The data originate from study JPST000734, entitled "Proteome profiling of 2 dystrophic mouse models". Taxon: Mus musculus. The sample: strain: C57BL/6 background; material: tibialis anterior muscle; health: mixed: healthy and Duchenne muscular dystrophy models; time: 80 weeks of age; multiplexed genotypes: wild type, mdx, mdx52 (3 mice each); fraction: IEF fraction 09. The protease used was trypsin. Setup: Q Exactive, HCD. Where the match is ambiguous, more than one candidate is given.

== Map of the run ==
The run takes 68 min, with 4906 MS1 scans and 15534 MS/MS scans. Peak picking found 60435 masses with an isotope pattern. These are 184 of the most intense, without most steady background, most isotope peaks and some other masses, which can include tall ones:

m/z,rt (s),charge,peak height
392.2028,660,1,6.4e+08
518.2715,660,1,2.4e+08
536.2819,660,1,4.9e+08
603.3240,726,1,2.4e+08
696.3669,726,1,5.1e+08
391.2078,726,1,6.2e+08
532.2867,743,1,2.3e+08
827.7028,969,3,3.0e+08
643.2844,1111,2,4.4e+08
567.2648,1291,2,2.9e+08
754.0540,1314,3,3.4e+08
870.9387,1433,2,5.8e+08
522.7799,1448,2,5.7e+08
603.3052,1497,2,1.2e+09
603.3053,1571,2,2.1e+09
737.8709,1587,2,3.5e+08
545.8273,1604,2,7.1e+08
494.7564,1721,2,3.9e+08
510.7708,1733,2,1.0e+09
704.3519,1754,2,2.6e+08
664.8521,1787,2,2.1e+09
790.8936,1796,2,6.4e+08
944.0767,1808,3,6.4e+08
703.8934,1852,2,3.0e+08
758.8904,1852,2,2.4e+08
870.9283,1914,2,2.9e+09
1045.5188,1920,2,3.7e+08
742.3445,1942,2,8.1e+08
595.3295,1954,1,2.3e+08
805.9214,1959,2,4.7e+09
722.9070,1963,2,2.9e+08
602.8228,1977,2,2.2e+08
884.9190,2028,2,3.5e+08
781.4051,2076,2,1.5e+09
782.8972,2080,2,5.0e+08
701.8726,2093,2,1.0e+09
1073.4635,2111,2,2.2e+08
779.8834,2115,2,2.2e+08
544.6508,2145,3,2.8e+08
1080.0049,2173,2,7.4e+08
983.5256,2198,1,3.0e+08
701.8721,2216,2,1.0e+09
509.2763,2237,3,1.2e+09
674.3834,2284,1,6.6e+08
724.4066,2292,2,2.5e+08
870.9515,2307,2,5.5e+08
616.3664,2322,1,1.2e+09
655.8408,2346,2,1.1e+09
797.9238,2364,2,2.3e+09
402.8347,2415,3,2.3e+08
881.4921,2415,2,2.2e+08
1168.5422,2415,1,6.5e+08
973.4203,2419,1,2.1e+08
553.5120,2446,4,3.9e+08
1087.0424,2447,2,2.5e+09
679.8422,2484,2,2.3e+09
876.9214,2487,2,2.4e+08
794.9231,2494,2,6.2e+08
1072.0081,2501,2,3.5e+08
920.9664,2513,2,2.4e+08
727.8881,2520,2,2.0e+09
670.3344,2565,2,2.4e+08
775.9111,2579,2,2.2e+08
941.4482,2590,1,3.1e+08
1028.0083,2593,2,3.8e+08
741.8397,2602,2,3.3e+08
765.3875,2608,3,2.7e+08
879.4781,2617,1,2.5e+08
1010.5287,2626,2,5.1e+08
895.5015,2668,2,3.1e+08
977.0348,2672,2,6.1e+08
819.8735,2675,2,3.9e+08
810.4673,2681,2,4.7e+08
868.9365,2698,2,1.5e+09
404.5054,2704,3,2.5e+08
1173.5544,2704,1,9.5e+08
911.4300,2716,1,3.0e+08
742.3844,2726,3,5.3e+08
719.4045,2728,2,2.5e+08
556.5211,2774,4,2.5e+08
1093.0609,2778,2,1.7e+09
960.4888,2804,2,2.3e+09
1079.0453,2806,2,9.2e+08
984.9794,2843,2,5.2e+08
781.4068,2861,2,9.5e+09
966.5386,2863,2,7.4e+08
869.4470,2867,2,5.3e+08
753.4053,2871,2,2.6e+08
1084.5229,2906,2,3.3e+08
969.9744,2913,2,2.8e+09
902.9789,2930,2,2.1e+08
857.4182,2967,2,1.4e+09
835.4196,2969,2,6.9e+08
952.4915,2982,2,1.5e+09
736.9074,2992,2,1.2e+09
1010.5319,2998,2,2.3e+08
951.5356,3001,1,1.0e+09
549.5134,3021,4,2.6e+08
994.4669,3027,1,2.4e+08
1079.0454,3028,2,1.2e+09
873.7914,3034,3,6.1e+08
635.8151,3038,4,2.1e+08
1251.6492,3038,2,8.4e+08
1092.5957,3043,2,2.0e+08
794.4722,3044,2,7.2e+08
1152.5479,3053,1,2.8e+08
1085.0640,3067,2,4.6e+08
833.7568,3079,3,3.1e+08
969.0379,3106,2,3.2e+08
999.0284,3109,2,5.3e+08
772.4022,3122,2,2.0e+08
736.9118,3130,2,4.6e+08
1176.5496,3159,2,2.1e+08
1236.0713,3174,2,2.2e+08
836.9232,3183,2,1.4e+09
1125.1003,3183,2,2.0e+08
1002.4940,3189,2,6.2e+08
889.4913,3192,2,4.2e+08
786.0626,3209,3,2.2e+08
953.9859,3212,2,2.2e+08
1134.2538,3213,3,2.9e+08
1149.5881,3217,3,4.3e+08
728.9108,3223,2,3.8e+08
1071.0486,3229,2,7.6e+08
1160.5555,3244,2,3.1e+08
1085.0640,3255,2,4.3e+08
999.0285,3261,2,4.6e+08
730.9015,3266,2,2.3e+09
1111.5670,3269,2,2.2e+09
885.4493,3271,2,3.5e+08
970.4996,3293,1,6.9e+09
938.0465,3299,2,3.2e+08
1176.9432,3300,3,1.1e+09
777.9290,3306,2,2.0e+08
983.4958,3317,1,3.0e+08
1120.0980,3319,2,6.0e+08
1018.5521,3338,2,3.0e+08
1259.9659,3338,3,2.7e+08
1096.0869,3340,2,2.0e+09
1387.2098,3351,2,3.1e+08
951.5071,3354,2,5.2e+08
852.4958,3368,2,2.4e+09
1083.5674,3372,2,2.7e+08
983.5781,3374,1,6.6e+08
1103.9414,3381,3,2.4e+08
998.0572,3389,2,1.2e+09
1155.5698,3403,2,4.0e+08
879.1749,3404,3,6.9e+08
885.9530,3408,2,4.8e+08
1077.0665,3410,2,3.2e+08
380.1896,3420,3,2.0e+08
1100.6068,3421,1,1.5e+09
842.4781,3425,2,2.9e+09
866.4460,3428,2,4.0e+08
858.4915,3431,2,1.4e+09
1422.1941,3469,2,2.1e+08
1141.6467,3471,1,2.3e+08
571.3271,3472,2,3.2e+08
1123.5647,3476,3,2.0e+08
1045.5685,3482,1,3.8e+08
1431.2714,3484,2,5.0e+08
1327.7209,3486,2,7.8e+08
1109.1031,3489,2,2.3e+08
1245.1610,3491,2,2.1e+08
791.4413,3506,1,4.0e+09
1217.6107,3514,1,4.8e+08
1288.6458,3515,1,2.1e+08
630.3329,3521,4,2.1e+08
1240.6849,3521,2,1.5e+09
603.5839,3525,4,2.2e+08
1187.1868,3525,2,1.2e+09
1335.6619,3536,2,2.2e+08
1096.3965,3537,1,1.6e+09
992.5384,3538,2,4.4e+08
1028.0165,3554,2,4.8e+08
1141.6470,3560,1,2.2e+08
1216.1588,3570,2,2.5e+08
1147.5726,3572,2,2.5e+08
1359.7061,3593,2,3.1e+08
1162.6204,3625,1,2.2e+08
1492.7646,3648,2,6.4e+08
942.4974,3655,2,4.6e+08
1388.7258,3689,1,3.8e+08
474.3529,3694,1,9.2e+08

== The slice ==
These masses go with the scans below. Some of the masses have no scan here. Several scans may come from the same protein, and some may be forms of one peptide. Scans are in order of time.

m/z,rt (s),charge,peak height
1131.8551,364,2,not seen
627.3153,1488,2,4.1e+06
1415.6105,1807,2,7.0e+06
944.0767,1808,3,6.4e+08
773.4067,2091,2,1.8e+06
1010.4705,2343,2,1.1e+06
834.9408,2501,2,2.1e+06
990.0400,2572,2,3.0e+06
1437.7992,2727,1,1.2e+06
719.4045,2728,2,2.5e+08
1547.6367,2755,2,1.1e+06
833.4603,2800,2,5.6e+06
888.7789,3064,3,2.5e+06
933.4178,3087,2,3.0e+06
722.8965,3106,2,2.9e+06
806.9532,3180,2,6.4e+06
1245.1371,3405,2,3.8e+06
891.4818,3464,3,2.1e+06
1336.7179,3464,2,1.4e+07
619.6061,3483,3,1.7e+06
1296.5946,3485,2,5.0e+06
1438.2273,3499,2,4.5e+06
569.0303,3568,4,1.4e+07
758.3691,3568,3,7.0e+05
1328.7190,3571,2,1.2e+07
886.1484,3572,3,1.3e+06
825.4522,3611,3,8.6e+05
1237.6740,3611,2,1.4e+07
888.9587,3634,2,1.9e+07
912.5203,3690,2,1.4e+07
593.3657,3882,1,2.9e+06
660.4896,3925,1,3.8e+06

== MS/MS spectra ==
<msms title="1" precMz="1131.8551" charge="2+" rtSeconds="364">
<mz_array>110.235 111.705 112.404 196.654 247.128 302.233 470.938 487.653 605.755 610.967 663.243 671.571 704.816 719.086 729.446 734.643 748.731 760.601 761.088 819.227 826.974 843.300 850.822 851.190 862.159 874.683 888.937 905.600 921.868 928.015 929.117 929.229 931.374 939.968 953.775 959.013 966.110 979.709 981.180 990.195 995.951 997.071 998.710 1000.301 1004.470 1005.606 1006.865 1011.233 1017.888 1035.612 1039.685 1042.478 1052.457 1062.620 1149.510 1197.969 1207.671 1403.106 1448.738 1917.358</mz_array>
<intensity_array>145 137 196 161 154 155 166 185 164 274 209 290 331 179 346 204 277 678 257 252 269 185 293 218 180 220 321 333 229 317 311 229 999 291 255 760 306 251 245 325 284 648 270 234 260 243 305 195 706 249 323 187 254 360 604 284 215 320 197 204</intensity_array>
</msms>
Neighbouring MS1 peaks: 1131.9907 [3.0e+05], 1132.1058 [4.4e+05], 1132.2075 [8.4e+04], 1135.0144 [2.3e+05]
Explained peaks: none made
Sequence: unknown

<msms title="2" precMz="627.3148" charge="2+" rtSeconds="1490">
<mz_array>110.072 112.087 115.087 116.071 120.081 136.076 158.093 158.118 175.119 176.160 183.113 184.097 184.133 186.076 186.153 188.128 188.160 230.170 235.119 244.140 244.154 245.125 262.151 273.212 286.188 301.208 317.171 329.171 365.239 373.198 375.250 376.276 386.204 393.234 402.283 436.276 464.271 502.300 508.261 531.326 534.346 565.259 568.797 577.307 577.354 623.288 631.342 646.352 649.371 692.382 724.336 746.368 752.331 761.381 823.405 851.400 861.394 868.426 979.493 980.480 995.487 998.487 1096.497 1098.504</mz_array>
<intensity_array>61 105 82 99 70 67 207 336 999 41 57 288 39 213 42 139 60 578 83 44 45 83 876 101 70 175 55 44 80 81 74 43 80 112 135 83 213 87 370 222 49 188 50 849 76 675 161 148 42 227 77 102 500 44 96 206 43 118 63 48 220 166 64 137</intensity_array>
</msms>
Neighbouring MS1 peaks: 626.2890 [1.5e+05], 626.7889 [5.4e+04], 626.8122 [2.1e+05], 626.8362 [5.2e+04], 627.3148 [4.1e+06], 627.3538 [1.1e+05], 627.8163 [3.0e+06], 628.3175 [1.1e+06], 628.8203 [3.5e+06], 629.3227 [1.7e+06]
Explained peaks: 112.087 [immonium R-NH3], 136.076 [immonium Y], 158.093 [y1-NH3], 175.119 [y1], 230.170 [tag ion], 365.239 [a1], 386.204 [y2-NH3], 393.234 [b1], 502.300 [y3], 508.261 [b2], 623.288 [b3], 631.342 [y4], 724.336 [a4], 746.368 [y5], 752.331 [b4], 823.405 [a5], 851.400 [b5], 861.394 [y6]
Sequence: [TMT6plex]-YDDEVK[Succinyl]R (0.90)
Protein: NADH dehydrogenase [ubiquinone] iron-sulfur protein 3, mitochondrial (Ndufs3, Q9DCT2)

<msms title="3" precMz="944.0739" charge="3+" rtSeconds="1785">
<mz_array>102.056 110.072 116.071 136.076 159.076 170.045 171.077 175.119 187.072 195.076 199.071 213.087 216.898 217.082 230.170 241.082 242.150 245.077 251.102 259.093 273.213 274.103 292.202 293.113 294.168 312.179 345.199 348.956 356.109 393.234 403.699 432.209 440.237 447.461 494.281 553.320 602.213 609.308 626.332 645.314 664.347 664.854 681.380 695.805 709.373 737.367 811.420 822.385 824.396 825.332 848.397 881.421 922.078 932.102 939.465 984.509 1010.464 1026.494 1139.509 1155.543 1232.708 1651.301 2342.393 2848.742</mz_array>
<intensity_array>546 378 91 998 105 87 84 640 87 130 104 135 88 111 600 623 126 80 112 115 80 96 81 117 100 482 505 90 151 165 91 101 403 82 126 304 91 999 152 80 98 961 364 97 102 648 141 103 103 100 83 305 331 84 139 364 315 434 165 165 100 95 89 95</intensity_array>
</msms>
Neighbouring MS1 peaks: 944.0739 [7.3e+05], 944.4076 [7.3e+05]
Explained peaks: 102.056 [immonium E], 110.072 [immonium H], 136.076 [immonium Y], 159.076 [internal-GE-CO], 175.119 [y1], 187.072 [internal-GE], 199.071 [internal-TD-H2O], 217.082 [internal-TD], 230.170 [tag ion], 241.082 [internal-EE-H2O], 242.150 [internal-QL], 245.077 [internal-ED], 259.093 [internal-EE], 274.103 [internal-SGE], 293.113 [internal-YE], 294.168 [y2-H2O], 312.179 [y2], 393.234 [b1], 440.237 [y3], 494.281 [b2], 553.320 [y4], 609.308 [b3], 664.347 [y5-NH3], 681.380 [y5], 709.373 [a4], 737.367 [b4], 824.396 [b5], 881.421 [b6], 939.465 [y7], 1010.464 [b7], 1026.494 [y8], 1139.509 [b8], 1155.543 [y9]
Sequence: [TMT6plex]-YTDQSGEEEEDYESEEQLQHR (0.99)
Protein: Ubiquinone biosynthesis protein COQ9, mitochondrial (Coq9, Q8K1Z0)

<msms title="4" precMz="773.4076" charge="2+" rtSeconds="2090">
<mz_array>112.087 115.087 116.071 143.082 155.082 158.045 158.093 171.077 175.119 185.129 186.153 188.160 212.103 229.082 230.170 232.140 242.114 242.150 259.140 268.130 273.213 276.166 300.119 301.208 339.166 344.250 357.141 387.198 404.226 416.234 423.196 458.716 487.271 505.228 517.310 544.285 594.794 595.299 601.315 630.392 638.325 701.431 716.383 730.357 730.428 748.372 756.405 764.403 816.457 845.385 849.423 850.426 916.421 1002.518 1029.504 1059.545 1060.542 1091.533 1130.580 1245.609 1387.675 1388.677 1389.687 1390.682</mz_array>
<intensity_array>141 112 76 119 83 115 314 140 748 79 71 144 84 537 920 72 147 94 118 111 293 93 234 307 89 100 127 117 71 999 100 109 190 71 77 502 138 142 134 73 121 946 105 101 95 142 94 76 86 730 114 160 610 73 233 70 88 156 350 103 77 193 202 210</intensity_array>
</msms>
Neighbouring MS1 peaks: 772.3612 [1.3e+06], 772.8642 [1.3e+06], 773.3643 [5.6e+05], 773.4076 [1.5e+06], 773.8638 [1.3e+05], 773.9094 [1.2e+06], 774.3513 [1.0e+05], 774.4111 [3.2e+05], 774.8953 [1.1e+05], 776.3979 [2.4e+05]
Explained peaks: 112.087 [immonium R-NH3], 158.093 [y1-NH3], 175.119 [y1], 185.129 [internal-AI], 230.170 [tag ion], 242.150 [internal-LQ], 259.140 [y2-NH3], 273.213 [a1], 276.166 [y2], 301.208 [b1], 387.198 [y3-NH3], 404.226 [y3], 416.234 [b2], 487.271 [b3], 517.310 [y4], 601.315 [b5], 630.392 [y5], 701.431 [y6], 730.357 [b6], 764.403 [parent-H2O(2+)], 816.457 [y7], 845.385 [b7], 916.421 [b8], 1002.518 [y9], 1029.504 [b9], 1059.545 [y10], 1060.542 [y10 M+1], 1130.580 [y11], 1245.609 [y12]
Sequence: [TMT6plex]-ADAGGEDAILQTR (0.99)
Protein: Ubiquitin-like-conjugating enzyme ATG3 (Atg3, Q9CPX6)

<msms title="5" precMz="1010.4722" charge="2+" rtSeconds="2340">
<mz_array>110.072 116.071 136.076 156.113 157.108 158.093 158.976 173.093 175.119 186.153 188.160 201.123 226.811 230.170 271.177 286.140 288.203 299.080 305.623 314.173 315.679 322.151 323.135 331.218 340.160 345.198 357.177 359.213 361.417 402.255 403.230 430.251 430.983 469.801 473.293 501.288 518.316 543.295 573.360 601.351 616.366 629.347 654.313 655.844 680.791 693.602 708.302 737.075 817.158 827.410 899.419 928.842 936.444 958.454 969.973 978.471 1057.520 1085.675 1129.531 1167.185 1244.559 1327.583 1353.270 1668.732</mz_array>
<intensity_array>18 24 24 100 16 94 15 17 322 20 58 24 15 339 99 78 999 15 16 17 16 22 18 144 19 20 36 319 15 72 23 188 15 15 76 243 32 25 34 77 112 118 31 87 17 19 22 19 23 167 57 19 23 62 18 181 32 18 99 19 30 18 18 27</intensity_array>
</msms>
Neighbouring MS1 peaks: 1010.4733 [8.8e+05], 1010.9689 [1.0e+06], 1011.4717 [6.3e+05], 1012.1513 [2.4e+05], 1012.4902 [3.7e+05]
Explained peaks: 157.108 [y1-H2O], 158.093 [y1-NH3], 175.119 [y1], 230.170 [tag ion], 271.177 [y2-NH3], 286.140 [internal-GVE], 288.203 [y2], 331.218 [a1], 359.213 [b1], 402.255 [a2], 403.230 [y3], 430.251 [b2], 473.293 [a3], 501.288 [b3], 601.351 [a4], 629.347 [b4], 827.410 [b6-CH4SO], 899.419 [y8], 958.454 [b7-CH4SO], 978.471 [parent-CH4SO(2+)], 1057.520 [b8-CH4SO], 1129.531 [y10], 1244.559 [y11], 1668.732 [b14-CH4SO]
Sequence: [TMT6plex]-EAAQM[Oxidation]DMVND[Dehydrated]GVEDLR (0.70); [TMT6plex]-EAAQM[Oxidation]DMVNDGVE[Dehydrated]DLR (0.10); another sequence or form (0.20)
These differ only in where the modification sits.
Protein: Glutathione S-transferase P 1 (Gstp1, P19157), if the peptide is right

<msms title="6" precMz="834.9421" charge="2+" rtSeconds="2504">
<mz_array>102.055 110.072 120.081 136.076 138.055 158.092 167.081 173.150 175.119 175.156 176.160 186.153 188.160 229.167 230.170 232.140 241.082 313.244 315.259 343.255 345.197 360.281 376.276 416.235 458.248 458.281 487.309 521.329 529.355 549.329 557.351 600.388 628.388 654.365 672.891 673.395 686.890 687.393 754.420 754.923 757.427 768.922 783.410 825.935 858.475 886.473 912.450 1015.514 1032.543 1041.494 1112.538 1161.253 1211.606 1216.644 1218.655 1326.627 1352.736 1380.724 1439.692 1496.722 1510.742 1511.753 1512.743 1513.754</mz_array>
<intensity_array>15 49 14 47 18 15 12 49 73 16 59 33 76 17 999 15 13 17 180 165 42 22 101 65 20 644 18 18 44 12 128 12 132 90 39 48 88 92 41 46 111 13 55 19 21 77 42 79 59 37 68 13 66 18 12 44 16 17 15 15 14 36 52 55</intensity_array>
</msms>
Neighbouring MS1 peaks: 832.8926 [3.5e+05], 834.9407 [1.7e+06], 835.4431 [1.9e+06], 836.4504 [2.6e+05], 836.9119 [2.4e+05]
Explained peaks: 102.055 [immonium E], 136.076 [immonium Y], 230.170 [tag ion], 315.259 [a1], 343.255 [b1], 458.281 [b2], 487.309 [internal-EK[TMT6plex]], 521.329 [internal-K[TMT6plex]Y], 529.355 [a3], 557.351 [b3], 600.388 [a4], 628.388 [b4], 654.365 [y3], 686.890 [b8(2+)], 687.393 [b8(2+) M+1], 757.427 [b5], 783.410 [y4], 825.935 [parent-H2O(2+)], 858.475 [a6], 886.473 [b6], 912.450 [y5], 1015.514 [b7], 1041.494 [y6], 1112.538 [y7], 1211.606 [y8], 1326.627 [y9]
Sequence: [TMT6plex]-IDVAEEEK[TMT6plex]YD (0.99)
Protein: Troponin I, fast skeletal muscle (Tnni2, P13412)

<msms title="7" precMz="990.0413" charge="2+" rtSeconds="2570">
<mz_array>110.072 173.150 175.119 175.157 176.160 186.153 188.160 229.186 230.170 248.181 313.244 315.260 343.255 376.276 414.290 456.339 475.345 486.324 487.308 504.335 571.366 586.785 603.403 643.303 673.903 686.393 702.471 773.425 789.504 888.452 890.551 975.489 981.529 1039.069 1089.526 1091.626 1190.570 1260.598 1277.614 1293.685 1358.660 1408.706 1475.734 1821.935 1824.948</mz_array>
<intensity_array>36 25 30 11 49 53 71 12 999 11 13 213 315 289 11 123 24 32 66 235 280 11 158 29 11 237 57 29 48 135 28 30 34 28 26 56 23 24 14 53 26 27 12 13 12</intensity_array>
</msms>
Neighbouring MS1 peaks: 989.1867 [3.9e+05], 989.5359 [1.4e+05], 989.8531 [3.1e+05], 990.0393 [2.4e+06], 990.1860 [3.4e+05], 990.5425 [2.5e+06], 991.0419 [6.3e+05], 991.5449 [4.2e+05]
Explained peaks: 230.170 [tag ion], 315.260 [a1], 343.255 [b1], 376.276 [y1], 456.339 [b2], 486.324 [y2-H2O], 487.308 [y2-NH3], 504.335 [y2], 571.366 [b3], 603.403 [y3], 686.393 [b4], 702.471 [y4], 773.425 [b5], 789.504 [y5], 888.452 [b6], 890.551 [y6], 975.489 [b7], 981.529 [parent-NH3(2+)], 1089.526 [b8], 1091.626 [y8], 1190.570 [b9], 1277.614 [b10], 1293.685 [y10], 1358.660 [b11-H2O], 1408.706 [y11], 1475.734 [b12]
Sequence: [TMT6plex]-ILDDSDSNTSVVQK[TMT6plex] (0.99)
Protein: E3 SUMO-protein ligase RanBP2 (Ranbp2, Q9ERU9)

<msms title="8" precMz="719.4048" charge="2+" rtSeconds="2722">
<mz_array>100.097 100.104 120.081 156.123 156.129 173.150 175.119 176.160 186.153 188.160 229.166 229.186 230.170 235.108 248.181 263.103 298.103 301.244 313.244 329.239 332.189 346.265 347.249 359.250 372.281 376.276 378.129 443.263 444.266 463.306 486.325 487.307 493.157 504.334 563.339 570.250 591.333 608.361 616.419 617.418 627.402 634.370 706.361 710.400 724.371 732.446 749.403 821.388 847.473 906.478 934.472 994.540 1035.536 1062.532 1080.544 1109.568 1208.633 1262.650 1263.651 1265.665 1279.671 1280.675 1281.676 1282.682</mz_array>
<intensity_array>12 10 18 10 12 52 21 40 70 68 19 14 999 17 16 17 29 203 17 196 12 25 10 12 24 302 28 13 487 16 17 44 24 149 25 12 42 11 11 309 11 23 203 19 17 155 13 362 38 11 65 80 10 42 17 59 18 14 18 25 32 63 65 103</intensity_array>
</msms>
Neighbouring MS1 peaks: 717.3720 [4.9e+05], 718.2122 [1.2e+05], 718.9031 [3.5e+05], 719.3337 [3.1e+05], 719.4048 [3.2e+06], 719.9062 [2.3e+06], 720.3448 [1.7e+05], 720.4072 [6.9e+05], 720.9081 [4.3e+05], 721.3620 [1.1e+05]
Explained peaks: 120.081 [immonium F], 230.170 [tag ion], 235.108 [internal-DF-CO], 263.103 [internal-DF], 301.244 [a1], 329.239 [b1], 359.250 [y1-NH3], 376.276 [y1], 378.129 [internal-DFD], 444.266 [b2], 486.325 [y2-H2O], 487.307 [y2-NH3], 493.157 [internal-DFDD], 504.334 [y2], 563.339 [a3], 591.333 [b3], 617.418 [y3], 706.361 [b4], 710.400 [parent-H2O(2+)], 732.446 [y4], 821.388 [b5], 847.473 [y5], 906.478 [a6], 934.472 [b6], 994.540 [y6], 1062.532 [b7], 1109.568 [y7]
Sequence: [TMT6plex]-VDFDDIQK[TMT6plex] (0.99)
Protein: Troponin T, fast skeletal muscle (Tnnt3, Q9QZ47)

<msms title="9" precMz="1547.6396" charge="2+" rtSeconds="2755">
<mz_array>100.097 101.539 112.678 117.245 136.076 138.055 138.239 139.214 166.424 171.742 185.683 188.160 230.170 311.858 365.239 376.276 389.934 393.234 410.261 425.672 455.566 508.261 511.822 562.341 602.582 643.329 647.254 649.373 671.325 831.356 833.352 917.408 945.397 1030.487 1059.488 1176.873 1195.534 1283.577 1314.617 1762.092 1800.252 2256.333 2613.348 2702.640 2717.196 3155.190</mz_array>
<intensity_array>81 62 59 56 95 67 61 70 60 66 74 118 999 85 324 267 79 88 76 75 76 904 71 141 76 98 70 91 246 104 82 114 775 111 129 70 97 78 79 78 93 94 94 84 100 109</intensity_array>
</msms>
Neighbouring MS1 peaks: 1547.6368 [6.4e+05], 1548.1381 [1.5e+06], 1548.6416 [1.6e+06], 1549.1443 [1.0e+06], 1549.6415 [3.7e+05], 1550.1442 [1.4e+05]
Explained peaks: 136.076 [immonium Y], 230.170 [tag ion], 365.239 [a1], 376.276 [y1], 393.234 [b1], 508.261 [b2], 562.341 [y3], 643.329 [a3], 649.373 [y4], 671.325 [b3], 831.356 [b4], 917.408 [a5], 945.397 [b5]
Sequence: [TMT6plex]-YDYC[Carbamidomethyl]NIPEC[Carbamidomethyl]EEEC[Carbamidomethyl]MYC[Carbamidomethyl]SGEK[TMT6plex] (0.90)
Protein: Plasminogen (Plg, P20918)

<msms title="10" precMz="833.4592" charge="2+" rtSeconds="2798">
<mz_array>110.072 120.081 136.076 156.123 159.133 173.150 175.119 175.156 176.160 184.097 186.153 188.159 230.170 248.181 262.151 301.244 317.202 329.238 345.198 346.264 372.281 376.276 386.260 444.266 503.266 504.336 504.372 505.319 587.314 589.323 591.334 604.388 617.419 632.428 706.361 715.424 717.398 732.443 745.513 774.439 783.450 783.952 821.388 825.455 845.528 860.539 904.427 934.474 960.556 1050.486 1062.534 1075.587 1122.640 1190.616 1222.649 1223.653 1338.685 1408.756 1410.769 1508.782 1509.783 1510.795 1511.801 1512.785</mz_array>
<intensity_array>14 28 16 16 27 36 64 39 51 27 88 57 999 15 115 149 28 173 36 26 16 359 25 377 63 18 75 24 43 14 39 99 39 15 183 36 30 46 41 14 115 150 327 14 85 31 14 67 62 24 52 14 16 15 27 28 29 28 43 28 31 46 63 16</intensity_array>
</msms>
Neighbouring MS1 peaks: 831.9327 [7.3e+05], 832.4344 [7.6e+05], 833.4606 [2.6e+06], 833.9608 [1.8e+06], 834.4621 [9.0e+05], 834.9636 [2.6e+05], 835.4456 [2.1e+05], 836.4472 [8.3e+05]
Compared with scan 8, this peptide measures about 228.11 Da heavier. The peaks in common include scan 8's b1, b2, b3, b4, b5, b6, b7 and y1. Shifted by that mass: scan 8's y2 to 732.443 (y3 here), y3 to 845.528 (y4 here), y4 to 960.556 (y5 here), y5 to 1075.587 (y6 here), y6 to 1222.649 (y7 here).
Explained peaks: 120.081 [immonium F], 230.170 [tag ion], 301.244 [a1], 329.238 [b1], 376.276 [y1], 444.266 [b2], 591.334 [b3], 604.388 [y2], 706.361 [b4], 715.424 [y3-NH3], 732.443 [y3], 821.388 [b5], 845.528 [y4], 934.474 [b6], 960.556 [y5], 1062.534 [b7], 1075.587 [y6], 1222.649 [y7], 1223.653 [y7 M+1]
Sequence: [TMT6plex]-VDFDDIQK[Succinyl]K[TMT6plex] (0.90)
Protein: Troponin T, fast skeletal muscle (Tnnt3, Q9QZ47)

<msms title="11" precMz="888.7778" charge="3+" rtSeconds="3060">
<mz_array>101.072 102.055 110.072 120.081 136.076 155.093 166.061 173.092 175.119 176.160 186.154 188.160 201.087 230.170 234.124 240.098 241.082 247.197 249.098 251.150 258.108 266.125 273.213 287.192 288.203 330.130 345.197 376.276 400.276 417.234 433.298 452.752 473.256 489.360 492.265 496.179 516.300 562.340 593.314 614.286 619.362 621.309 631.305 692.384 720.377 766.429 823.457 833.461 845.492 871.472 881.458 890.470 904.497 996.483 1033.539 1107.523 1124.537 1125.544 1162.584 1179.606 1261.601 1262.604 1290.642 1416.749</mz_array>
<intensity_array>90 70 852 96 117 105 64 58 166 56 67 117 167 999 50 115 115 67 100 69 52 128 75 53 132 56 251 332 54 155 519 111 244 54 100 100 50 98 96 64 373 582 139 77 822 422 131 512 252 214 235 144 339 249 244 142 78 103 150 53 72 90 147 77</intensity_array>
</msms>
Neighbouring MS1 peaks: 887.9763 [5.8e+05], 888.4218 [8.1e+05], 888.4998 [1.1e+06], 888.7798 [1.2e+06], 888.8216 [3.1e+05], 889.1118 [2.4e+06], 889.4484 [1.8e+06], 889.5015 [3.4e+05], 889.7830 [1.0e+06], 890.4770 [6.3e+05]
Explained peaks: 101.072 [immonium Q], 102.055 [immonium E], 110.072 [immonium H], 120.081 [immonium F], 173.092 [internal-AE-CO], 201.087 [internal-AE], 230.170 [tag ion], 240.098 [internal-EQ-H2O], 251.150 [internal-IH], 258.108 [internal-EQ], 266.125 [internal-HQ], 330.130 [internal-AEE], 345.197 [b1], 376.276 [y1], 433.298 [y2], 492.265 [b2], 496.179 [internal-HQDD], 562.340 [y3], 593.314 [a3], 619.362 [y4], 621.309 [b3], 631.305 [y9(2+)], 692.384 [a4], 720.377 [b4], 766.429 [y5], 833.461 [b5], 881.458 [y6], 904.497 [b6], 996.483 [y7], 1033.539 [b7], 1107.523 [y8-NH3], 1124.537 [y8], 1125.544 [y8 M+1], 1162.584 [b8], 1261.601 [y9], 1262.604 [y9 M+1], 1290.642 [b9]
Sequence: [TMT6plex]-DFEVIAEEQIHQDDFGEGK[TMT6plex] (0.99)
Protein: Elongator complex protein 1 (Elp1, Q7TT37)

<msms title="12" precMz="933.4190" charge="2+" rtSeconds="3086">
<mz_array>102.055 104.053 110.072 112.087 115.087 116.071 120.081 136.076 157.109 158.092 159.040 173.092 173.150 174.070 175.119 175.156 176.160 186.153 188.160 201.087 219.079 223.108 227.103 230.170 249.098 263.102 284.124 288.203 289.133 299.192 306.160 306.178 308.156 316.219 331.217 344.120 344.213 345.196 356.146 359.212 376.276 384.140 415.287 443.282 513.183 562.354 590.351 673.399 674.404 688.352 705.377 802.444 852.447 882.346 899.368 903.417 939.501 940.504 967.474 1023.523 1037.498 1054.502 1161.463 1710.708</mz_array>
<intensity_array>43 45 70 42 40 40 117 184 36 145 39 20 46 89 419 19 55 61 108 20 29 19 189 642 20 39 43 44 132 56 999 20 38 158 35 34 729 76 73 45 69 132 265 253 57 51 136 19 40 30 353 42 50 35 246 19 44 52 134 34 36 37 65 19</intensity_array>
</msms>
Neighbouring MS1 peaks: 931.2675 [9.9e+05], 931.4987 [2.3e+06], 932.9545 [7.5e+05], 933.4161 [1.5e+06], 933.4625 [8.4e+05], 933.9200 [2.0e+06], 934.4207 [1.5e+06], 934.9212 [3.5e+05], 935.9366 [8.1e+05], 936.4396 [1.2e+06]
Explained peaks: 104.053 [immonium M], 112.087 [immonium R-NH3], 120.081 [immonium F], 136.076 [immonium Y], 157.109 [y1-H2O], 158.092 [y1-NH3], 175.119 [y1], 230.170 [tag ion], 263.102 [internal-FD], 289.133 [y2-NH3], 306.160 [y2], 316.219 [a1], 344.120 [internal-NND], 344.213 [b1], 415.287 [a2], 443.282 [b2], 562.354 [a3], 590.351 [b3], 688.352 [b4-NH3], 705.377 [b4], 852.447 [b5], 882.346 [y7-NH3], 899.368 [y7], 967.474 [b6], 1054.502 [b7], 1161.463 [y9]
Sequence: [TMT6plex]-NVFDFDSYNNDMR (0.99)
Protein: von Willebrand factor A domain-containing protein 8 (Vwa8, Q8CC88)

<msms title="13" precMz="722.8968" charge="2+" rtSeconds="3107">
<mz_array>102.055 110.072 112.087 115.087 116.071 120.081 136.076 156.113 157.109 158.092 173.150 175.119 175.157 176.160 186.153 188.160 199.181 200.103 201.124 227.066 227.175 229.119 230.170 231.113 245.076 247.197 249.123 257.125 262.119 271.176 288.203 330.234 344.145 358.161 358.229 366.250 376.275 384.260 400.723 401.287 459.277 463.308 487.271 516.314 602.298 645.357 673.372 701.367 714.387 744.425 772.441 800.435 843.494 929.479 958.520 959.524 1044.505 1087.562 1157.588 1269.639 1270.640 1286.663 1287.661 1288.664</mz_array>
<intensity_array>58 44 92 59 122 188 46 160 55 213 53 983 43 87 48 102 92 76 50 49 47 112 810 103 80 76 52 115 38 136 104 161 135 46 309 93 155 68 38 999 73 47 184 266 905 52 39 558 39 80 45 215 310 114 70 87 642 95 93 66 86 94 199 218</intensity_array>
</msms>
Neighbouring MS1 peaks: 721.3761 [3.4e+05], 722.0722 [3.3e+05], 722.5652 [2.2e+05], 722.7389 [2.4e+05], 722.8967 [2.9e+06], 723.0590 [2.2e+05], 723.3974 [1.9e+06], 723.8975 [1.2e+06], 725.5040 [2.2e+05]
Explained peaks: 102.055 [immonium E], 112.087 [immonium R-NH3], 157.109 [y1-H2O], 158.092 [y1-NH3], 175.119 [y1], 199.181 [internal-LL-CO], 201.124 [internal-VE-CO], 227.066 [internal-ED-H2O], 227.175 [internal-LL], 229.119 [internal-VE], 230.170 [tag ion], 245.076 [internal-ED], 271.176 [y2-NH3], 288.203 [y2], 330.234 [a1], 344.145 [internal-EDV], 358.161 [internal-EDL], 358.229 [b1], 384.260 [y3-NH3], 401.287 [y3], 459.277 [a2], 487.271 [b2], 516.314 [y4], 602.298 [b3], 645.357 [y5], 673.372 [a4], 701.367 [b4], 714.387 [parent-NH3(2+)], 744.425 [y6], 772.441 [a5], 800.435 [b5], 843.494 [y7], 929.479 [b6], 958.520 [y8], 1044.505 [b7], 1087.562 [y9], 1157.588 [b8]
Sequence: [TMT6plex]-QEDVVEDLLR (0.99)
Protein: Nuclear factor NF-kappa-B p105 subunit (Nfkb1, P25799)

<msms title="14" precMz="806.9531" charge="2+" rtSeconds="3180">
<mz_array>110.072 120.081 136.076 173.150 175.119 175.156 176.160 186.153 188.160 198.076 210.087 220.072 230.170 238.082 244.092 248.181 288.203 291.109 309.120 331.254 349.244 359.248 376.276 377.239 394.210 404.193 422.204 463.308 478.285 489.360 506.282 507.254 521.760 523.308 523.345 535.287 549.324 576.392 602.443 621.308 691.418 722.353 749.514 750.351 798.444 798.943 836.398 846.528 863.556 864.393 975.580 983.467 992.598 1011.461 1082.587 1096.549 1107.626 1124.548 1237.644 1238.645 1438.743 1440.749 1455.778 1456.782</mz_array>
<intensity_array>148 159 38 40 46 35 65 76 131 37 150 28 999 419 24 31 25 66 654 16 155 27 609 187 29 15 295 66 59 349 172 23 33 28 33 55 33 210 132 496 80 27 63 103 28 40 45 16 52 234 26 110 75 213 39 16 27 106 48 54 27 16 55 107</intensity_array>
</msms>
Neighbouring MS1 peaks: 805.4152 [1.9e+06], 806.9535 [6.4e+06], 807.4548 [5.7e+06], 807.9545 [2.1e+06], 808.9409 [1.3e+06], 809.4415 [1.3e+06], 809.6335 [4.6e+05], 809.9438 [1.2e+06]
Explained peaks: 120.081 [immonium F], 230.170 [tag ion], 244.092 [internal-EN], 349.244 [a1], 359.248 [y1-NH3], 376.276 [y1], 377.239 [b1], 478.285 [a2], 489.360 [y2], 506.282 [b2], 602.443 [y3], 621.308 [b3], 722.353 [a4], 749.514 [y4], 750.351 [b4], 798.444 [parent-NH3(2+)], 798.943 [parent-NH3(2+) M+1], 836.398 [a5], 846.528 [y5-NH3], 863.556 [y5], 864.393 [b5], 975.580 [y6-NH3], 983.467 [a6], 992.598 [y6], 1011.461 [b6], 1096.549 [a7], 1107.626 [y7], 1124.548 [b7]
Sequence: [TMT6plex]-FEDENFILK[TMT6plex] (0.99)
Protein: Peptidyl-prolyl cis-trans isomerase A (Ppia, P17742)

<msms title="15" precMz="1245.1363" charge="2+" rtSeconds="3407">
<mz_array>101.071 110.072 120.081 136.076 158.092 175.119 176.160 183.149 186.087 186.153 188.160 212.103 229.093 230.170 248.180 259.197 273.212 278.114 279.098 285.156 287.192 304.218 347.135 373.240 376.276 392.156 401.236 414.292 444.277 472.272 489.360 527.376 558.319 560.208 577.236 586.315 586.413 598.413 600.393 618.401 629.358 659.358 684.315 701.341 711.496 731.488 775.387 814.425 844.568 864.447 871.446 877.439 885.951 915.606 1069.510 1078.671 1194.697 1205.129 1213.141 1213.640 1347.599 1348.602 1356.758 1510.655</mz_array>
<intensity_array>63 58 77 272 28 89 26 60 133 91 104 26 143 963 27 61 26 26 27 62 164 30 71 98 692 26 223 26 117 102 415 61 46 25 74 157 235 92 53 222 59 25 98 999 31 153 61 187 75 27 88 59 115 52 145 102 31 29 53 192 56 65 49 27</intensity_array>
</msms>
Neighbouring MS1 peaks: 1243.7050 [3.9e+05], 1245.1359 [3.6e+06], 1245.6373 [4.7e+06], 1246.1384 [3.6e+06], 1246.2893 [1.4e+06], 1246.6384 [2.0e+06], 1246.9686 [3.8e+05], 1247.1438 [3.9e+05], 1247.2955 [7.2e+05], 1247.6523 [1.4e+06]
Explained peaks: 136.076 [immonium Y], 158.092 [internal-NA-CO], 186.087 [internal-NA], 230.170 [tag ion], 259.197 [a1], 279.098 [internal-DY], 287.192 [b1], 373.240 [a2], 376.276 [y1], 401.236 [b2], 444.277 [a3], 472.272 [b3], 489.360 [y2], 558.319 [a4], 586.315 [b4], 600.393 [y3-H2O], 618.401 [y3], 684.315 [b5-NH3], 701.341 [b5], 731.488 [y4], 814.425 [b6], 844.568 [y5], 871.446 [b7], 915.606 [y6], 1069.510 [b9-CH4SO], 1078.671 [y7], 1213.141 [parent-CH4SO(2+)], 1347.599 [b11-CH4SO], 1348.602 [b11-CH4SO M+1], 1356.758 [y9], 1510.655 [b12-CH4SO]
Sequence: [TMT6plex]-GNANDIGM[Oxidation]DYDYALLELK[TMT6plex] (0.99)
Protein: Serine protease 23 (Prss23, Q9D6X6)

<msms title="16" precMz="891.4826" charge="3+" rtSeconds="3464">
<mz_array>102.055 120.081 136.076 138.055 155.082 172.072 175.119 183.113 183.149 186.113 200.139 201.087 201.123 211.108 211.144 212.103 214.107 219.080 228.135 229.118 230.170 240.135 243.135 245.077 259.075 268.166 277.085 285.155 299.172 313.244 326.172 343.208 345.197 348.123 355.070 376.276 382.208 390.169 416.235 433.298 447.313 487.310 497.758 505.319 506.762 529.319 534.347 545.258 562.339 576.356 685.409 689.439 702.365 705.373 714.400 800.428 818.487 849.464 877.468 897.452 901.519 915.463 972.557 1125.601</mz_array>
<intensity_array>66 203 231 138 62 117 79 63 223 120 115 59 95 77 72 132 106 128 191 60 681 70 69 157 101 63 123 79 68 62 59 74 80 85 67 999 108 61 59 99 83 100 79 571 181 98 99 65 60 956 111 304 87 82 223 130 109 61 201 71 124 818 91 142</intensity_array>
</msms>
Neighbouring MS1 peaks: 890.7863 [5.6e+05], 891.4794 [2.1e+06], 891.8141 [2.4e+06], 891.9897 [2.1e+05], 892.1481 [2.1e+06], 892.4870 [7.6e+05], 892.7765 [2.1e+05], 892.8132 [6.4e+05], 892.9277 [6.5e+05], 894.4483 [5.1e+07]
Explained peaks: 102.055 [immonium E], 172.072 [internal-GN], 183.149 [internal-PI-CO], 200.139 [internal-NI-CO], 201.087 [internal-AE], 211.144 [internal-PI], 219.080 [internal-AM[Oxidation]], 228.135 [internal-NI], 230.170 [tag ion], 243.135 [internal-EI], 259.075 [internal-M[Oxidation]E-H2O], 268.166 [internal-PIG], 277.085 [internal-M[Oxidation]E], 285.155 [internal-IGN], 299.172 [internal-NLA], 326.172 [internal-DPI], 343.208 [b3(2+)], 348.123 [internal-AM[Oxidation]E], 376.276 [y1], 382.208 [internal-PIGN], 390.169 [internal-M[Oxidation]EI], 487.310 [y2-H2O], 497.758 [b6-H2O(2+)], 505.319 [y2], 506.762 [b6(2+)], 576.356 [y3], 685.409 [b3], 689.439 [y4], 705.373 [b10(2+)], 818.487 [y5], 897.452 [b5-H2O], 901.519 [y6-CH4SO], 915.463 [b5], 972.557 [y7-CH4SO], 1125.601 [b7]
Sequence: [TMT6plex]-LNK[Succinyl]DDPIGNINLAM[Oxidation]EIAEK[TMT6plex] (0.90)
Protein: Alpha-actinin-2 (Actn2, Q9JI91)

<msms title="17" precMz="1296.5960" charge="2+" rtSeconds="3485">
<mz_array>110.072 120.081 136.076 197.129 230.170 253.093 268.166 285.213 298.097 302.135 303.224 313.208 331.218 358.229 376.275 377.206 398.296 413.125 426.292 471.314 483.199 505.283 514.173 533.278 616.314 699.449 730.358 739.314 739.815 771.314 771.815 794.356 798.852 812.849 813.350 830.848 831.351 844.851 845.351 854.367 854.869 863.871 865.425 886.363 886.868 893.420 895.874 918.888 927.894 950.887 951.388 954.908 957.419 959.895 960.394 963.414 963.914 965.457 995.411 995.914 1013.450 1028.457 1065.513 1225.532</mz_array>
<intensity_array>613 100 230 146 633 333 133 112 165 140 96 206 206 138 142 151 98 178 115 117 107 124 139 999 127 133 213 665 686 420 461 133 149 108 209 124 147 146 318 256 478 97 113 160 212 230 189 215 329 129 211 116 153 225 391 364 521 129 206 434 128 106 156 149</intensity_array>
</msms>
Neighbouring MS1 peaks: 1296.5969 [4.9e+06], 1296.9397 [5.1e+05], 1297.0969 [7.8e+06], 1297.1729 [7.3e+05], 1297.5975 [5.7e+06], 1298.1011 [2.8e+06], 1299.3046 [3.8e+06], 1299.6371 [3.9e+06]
Explained peaks: 110.072 [immonium H], 120.081 [immonium F], 136.076 [immonium Y], 230.170 [tag ion], 302.135 [internal-TEA], 303.224 [a1], 331.218 [b1], 413.125 [internal-C[Carbamidomethyl]HD], 505.283 [a3], 514.173 [internal-TC[Carbamidomethyl]HD], 533.278 [b3], 616.314 [b4-CH4SO], 730.358 [b6-CH4SO], 771.314 [b12(2+)], 771.815 [b12(2+) M+1], 794.356 [b6], 844.851 [b13(2+)], 886.363 [b14-H2O(2+)], 886.868 [b14-H2O(2+) M+1], 893.420 [b7-CH4SO], 950.887 [b15-H2O(2+)], 951.388 [b15-H2O(2+) M+1], 957.419 [b7], 959.895 [b15(2+)], 960.394 [b15(2+) M+1], 995.411 [b16(2+)], 995.914 [b16(2+) M+1], 1028.457 [b8], 1065.513 [b9-CH4SO], 1225.532 [b10-CH4SO]
Sequence: [TMT6plex]-TSDM[Oxidation]GGYATC[Carbamidomethyl]HDFTEAVITALS (0.90)
Protein: Isocitrate dehydrogenase [NAD] subunit, mitochondrial (Idh3b, A0A668KL51)

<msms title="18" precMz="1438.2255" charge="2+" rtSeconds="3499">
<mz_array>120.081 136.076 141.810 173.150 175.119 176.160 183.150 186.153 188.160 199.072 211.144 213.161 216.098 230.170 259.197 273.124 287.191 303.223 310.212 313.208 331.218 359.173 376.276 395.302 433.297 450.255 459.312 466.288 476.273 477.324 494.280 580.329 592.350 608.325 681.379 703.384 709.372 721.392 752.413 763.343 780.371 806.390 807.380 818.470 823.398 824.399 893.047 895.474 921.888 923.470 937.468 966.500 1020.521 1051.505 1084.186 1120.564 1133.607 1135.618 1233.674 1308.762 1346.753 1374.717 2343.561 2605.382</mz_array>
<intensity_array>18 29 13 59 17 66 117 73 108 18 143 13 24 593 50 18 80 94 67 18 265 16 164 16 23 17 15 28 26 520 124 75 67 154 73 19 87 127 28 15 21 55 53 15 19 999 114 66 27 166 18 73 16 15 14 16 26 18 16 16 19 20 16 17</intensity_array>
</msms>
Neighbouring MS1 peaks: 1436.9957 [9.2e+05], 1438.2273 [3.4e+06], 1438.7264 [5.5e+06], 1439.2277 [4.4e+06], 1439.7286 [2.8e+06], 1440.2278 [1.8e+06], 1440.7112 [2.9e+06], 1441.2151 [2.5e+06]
Explained peaks: 120.081 [immonium F], 136.076 [immonium Y], 183.150 [internal-PL-CO], 211.144 [internal-PL], 213.161 [internal-LV], 216.098 [internal-NT], 230.170 [tag ion], 303.223 [a1], 310.212 [internal-VPL], 331.218 [b1], 359.173 [internal-LMN], 376.276 [y1], 459.312 [y2-H2O], 466.288 [a2], 476.273 [b2-H2O], 477.324 [y2], 494.280 [b2], 580.329 [a3], 592.350 [y3], 608.325 [b3], 681.379 [a4], 703.384 [y4-H2O], 709.372 [b4], 721.392 [y4], 806.390 [b5-H2O], 807.380 [b5-NH3], 824.399 [b5], 895.474 [a6], 923.470 [b6], 937.468 [y6], 1020.521 [b7], 1051.505 [y7], 1133.607 [b8]
Sequence: [TMT6plex]-TYNTDVPLVLMNSFNTDEDTK[TMT6plex] (0.99)
Protein: UTP--glucose-1-phosphate uridylyltransferase (Ugp2, Q91ZJ5)

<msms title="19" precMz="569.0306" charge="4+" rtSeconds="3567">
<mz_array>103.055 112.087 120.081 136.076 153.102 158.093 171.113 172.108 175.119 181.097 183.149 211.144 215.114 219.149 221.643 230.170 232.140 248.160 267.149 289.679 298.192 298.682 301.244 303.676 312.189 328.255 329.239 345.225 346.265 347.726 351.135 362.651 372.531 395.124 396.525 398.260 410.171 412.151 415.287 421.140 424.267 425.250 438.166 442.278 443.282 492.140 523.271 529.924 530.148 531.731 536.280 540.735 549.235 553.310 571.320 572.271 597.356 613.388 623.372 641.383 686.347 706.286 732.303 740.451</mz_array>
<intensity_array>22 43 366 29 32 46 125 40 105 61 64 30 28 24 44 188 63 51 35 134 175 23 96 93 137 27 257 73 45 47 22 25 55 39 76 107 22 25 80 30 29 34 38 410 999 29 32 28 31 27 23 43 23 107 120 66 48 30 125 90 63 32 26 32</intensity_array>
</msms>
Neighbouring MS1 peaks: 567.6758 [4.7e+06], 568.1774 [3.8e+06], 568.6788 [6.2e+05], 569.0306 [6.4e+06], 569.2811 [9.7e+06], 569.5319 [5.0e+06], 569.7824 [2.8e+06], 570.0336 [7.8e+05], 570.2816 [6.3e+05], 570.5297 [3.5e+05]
Explained peaks: 112.087 [immonium R-NH3], 120.081 [immonium F], 158.093 [y1-NH3], 171.113 [internal-LG], 175.119 [y1], 183.149 [internal-PL-CO], 211.144 [internal-PL], 215.114 [y2-NH3], 221.643 [y4(2+)], 230.170 [tag ion], 232.140 [y2], 301.244 [a1], 329.239 [b1], 345.225 [y3], 410.171 [internal-FFD], 415.287 [a2], 424.267 [y4-H2O], 425.250 [y4-NH3], 442.278 [y4], 443.282 [b2], 553.310 [y5-H2O], 571.320 [y5], 613.388 [a4], 623.372 [b4-H2O], 641.383 [b4], 686.347 [y6], 740.451 [b5]
Sequence: [TMT6plex]-VNPTVFFDITADDEPLGR with a calcium ion in place of two protons (+37.947 Da) (unlocalised) (0.90)
Protein: Peptidyl-prolyl cis-trans isomerase A (Ppia, P17742)

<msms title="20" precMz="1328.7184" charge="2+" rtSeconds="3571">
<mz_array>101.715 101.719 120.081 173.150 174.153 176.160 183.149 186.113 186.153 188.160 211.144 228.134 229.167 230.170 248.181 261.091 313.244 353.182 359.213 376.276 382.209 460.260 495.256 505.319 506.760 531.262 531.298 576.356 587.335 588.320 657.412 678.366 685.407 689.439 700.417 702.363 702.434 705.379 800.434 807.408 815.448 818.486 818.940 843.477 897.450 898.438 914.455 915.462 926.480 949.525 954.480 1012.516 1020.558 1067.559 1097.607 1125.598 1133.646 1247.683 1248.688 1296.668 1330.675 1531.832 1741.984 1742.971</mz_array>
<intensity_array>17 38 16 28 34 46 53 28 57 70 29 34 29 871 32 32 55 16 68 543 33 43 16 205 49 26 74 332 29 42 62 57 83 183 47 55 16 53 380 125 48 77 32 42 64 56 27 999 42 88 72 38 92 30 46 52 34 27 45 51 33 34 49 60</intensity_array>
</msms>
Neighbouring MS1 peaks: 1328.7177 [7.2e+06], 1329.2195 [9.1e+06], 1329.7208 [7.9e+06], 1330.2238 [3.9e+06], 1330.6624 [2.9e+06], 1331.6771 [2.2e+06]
Compared with scan 16, the neutral mass is about 16.00 Da lighter. Shared peaks include that scan's b5, b7, b10(2+), y1, y2, y3, y4 and y5.
Explained peaks: 183.149 [internal-PI-CO], 211.144 [internal-PI], 228.134 [internal-NI], 230.170 [tag ion], 261.091 [internal-ME], 376.276 [y1], 382.209 [internal-PIGN], 505.319 [y2], 576.356 [y3], 657.412 [a3], 685.407 [b3], 689.439 [y4], 705.379 [b10(2+)], 800.434 [b4], 818.486 [y5], 818.940 [b12(2+)], 897.450 [b5-H2O], 898.438 [b5-NH3], 915.462 [b5], 949.525 [y6], 1012.516 [b6], 1020.558 [y7], 1067.559 [b17-H2O(2+)], 1097.607 [a7], 1125.598 [b7], 1133.646 [y8], 1247.683 [y9], 1296.668 [b9], 1531.832 [y12], 1741.984 [y14]
Sequence: [TMT6plex]-LNK[Succinyl]DDPIGNINLAMEIAEK[TMT6plex] (0.85); another sequence or form (0.15)
Protein: Alpha-actinin-2 (Actn2, Q9JI91)

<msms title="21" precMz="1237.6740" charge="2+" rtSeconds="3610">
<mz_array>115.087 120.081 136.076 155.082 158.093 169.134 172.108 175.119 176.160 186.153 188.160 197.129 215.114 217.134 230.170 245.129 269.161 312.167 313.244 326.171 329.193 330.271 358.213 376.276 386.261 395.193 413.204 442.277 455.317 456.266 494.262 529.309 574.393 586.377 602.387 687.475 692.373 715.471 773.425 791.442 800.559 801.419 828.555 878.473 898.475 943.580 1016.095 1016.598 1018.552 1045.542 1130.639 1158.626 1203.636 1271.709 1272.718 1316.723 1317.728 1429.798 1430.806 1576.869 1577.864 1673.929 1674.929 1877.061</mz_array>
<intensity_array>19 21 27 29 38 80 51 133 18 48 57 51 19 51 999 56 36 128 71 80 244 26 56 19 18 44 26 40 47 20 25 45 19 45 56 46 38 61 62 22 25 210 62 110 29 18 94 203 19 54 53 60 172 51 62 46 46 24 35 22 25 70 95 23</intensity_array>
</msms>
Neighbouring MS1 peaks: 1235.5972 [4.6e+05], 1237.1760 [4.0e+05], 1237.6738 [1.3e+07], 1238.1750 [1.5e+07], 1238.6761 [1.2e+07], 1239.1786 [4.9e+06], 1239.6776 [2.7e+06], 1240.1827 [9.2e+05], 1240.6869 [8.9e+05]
Explained peaks: 120.081 [immonium F], 136.076 [immonium Y], 158.093 [y1-NH3], 175.119 [y1], 215.114 [y2-NH3], 230.170 [tag ion], 312.167 [y3-NH3], 326.171 [internal-PVE], 329.193 [y3], 358.213 [internal-PFL], 413.204 [internal-PVES], 442.277 [y4], 529.309 [y5], 692.373 [y6], 773.425 [y7-H2O], 791.442 [y7], 801.419 [b4], 878.473 [y8], 898.475 [b5], 1045.542 [b6], 1158.626 [b7], 1203.636 [y11], 1271.709 [b8], 1272.718 [b8 M+1], 1316.723 [y12], 1317.728 [y12 M+1], 1429.798 [y13], 1430.806 [y13 M+1], 1576.869 [y14], 1577.864 [y14 M+1], 1673.929 [y15], 1674.929 [y15 M+1]
Sequence: [TMT6plex]-DLDK[Succinyl]PFLLPVESVYSIPGR (0.90)
Protein: Elongation factor Tu, mitochondrial (Tufm, Q8BFR5)

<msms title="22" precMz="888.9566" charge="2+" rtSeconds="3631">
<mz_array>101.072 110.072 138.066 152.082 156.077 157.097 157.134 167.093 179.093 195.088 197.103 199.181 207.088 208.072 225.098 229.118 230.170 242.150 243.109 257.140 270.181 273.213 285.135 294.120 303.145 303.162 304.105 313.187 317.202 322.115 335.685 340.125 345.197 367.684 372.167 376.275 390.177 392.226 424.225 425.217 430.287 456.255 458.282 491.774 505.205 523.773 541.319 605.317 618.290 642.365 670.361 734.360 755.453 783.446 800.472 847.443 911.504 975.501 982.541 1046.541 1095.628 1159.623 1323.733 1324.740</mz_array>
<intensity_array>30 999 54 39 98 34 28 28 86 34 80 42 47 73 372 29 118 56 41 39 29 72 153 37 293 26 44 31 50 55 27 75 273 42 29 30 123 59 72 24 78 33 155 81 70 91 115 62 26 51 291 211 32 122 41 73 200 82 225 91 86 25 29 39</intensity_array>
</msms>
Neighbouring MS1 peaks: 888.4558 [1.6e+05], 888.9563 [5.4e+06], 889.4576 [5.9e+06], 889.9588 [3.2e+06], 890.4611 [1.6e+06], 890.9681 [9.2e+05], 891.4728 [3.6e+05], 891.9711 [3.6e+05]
Explained peaks: 101.072 [immonium Q], 110.072 [immonium H], 197.103 [internal-SH-CO], 207.088 [internal-SH-H2O], 225.098 [internal-SH], 229.118 [internal-ID], 230.170 [tag ion], 242.150 [internal-LQ], 285.135 [y2-H2O], 303.145 [y2], 313.187 [internal-LQA], 317.202 [a1], 322.115 [internal-DSH-H2O], 340.125 [internal-DSH], 345.197 [b1], 372.167 [y3-H2O], 390.177 [y3], 430.287 [a2], 458.282 [b2], 505.205 [y4], 541.319 [b3-CH4SO], 605.317 [b3], 618.290 [y5], 670.361 [b4-CH4SO], 734.360 [b4], 783.446 [b5-CH4SO], 847.443 [b5], 911.504 [b6-CH4SO], 975.501 [b6], 982.541 [b7-CH4SO], 1046.541 [b7], 1095.628 [b8-CH4SO], 1159.623 [b8], 1323.733 [b10-CH4SO], 1324.740 [b10-CH4SO M+1]
Sequence: [TMT6plex]-DLM[Oxidation]ELQALIDSHF (0.99)
Protein: Troponin T, fast skeletal muscle (Tnnt3, Q9QZ47)

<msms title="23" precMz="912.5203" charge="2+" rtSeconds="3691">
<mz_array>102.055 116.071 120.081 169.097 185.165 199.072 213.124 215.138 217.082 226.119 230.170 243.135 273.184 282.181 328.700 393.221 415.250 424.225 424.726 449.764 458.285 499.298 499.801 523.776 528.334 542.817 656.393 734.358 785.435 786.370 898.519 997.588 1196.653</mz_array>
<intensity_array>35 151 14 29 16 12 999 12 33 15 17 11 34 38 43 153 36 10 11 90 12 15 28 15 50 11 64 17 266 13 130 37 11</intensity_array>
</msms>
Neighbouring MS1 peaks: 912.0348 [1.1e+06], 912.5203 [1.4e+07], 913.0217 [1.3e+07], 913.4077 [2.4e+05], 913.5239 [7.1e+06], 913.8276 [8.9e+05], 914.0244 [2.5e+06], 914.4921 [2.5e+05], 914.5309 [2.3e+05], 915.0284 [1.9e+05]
Explained peaks: 102.055 [immonium E], 116.071 [y1], 199.072 [internal-SE-H2O], 213.124 [y2], 215.138 [internal-EL-CO], 217.082 [internal-SE], 230.170 [tag ion], 243.135 [internal-EL], 415.250 [b2], 528.334 [b3], 656.393 [b4], 785.435 [b5], 898.519 [b6], 997.588 [b7]
Sequence: [TMT6plex]-ANLQELVSELVSVPP (0.99)
Protein: Solute carrier family 41 member 3 (Slc41a3, Q921R8)

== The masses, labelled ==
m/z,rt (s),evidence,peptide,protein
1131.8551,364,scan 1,unknown,-
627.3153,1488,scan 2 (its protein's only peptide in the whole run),[TMT6plex]-YDDEVK[Succinyl]R,Ndufs3 (rests on one peptide)
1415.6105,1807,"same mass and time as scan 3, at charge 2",[TMT6plex]-YTDQSGEEEEDYESEEQLQHR,Coq9
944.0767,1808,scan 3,[TMT6plex]-YTDQSGEEEEDYESEEQLQHR,Coq9
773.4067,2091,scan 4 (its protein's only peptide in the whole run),[TMT6plex]-ADAGGEDAILQTR,Atg3 (rests on one peptide)
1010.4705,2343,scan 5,[TMT6plex]-EAAQM[Oxidation]DMVND[Dehydrated]GVEDLR (uncertain),"Gstp1, if the peptide is right"
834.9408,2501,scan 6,[TMT6plex]-IDVAEEEK[TMT6plex]YD,Tnni2
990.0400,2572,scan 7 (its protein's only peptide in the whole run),[TMT6plex]-ILDDSDSNTSVVQK[TMT6plex],Ranbp2 (rests on one peptide)
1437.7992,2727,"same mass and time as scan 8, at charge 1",[TMT6plex]-VDFDDIQK[TMT6plex],Tnnt3
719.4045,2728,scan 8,[TMT6plex]-VDFDDIQK[TMT6plex],Tnnt3
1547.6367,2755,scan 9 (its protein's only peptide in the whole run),[TMT6plex]-YDYC[Carbamidomethyl]NIPEC[Carbamidomethyl]EEEC[Carbamidomethyl]MYC[Carbamidomethyl]SGEK[TMT6plex],Plg (rests on one peptide)
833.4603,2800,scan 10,[TMT6plex]-VDFDDIQK[Succinyl]K[TMT6plex],Tnnt3
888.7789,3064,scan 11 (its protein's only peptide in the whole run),[TMT6plex]-DFEVIAEEQIHQDDFGEGK[TMT6plex],Elp1 (rests on one peptide)
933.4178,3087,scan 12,[TMT6plex]-NVFDFDSYNNDMR,Vwa8
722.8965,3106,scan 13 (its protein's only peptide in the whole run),[TMT6plex]-QEDVVEDLLR,Nfkb1 (rests on one peptide)
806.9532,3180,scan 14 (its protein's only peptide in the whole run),[TMT6plex]-FEDENFILK[TMT6plex],Ppia (rests on one peptide)
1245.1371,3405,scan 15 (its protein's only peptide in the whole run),[TMT6plex]-GNANDIGM[Oxidation]DYDYALLELK[TMT6plex],Prss23 (rests on one peptide)
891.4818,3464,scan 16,[TMT6plex]-LNK[Succinyl]DDPIGNINLAM[Oxidation]EIAEK[TMT6plex],Actn2
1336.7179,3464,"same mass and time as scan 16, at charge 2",[TMT6plex]-LNK[Succinyl]DDPIGNINLAM[Oxidation]EIAEK[TMT6plex],Actn2
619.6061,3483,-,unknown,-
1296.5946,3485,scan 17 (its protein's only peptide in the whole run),[TMT6plex]-TSDM[Oxidation]GGYATC[Carbamidomethyl]HDFTEAVITALS,Idh3b (rests on one peptide)
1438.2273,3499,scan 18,[TMT6plex]-TYNTDVPLVLMNSFNTDEDTK[TMT6plex],Ugp2
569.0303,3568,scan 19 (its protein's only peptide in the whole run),[TMT6plex]-VNPTVFFDITADDEPLGR with a calcium ion in place of two protons (+37.947 Da) (unlocalised),Ppia (rests on one peptide)
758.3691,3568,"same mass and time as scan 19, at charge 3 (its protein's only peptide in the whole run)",[TMT6plex]-VNPTVFFDITADDEPLGR + a calcium ion in place of two protons (+37.947 Da) (site open),Ppia (rests on one peptide)
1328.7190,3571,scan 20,[TMT6plex]-LNK[Succinyl]DDPIGNINLAMEIAEK[TMT6plex],Actn2
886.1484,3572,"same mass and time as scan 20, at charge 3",[TMT6plex]-LNK[Succinyl]DDPIGNINLAMEIAEK[TMT6plex],Actn2
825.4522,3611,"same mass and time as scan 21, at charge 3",[TMT6plex]-DLDK[Succinyl]PFLLPVESVYSIPGR,Tufm
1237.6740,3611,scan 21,[TMT6plex]-DLDK[Succinyl]PFLLPVESVYSIPGR,Tufm
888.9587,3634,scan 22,[TMT6plex]-DLM[Oxidation]ELQALIDSHF,Tnnt3
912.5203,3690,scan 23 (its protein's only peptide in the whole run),[TMT6plex]-ANLQELVSELVSVPP,Slc41a3 (rests on one peptide)
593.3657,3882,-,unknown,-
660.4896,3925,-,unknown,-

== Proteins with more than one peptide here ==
- Scans 8, 10 and 22: 3 peptides of Troponin T, fast skeletal muscle (Tnnt3, Q9QZ47). These scans cover residues 68-76 and 81-93 of its 272 residues.
- Scans 14 and 19: 2 peptides of Peptidyl-prolyl cis-trans isomerase A (Ppia, P17742). These scans cover residues 2-19 and 83-91 of its 164 residues.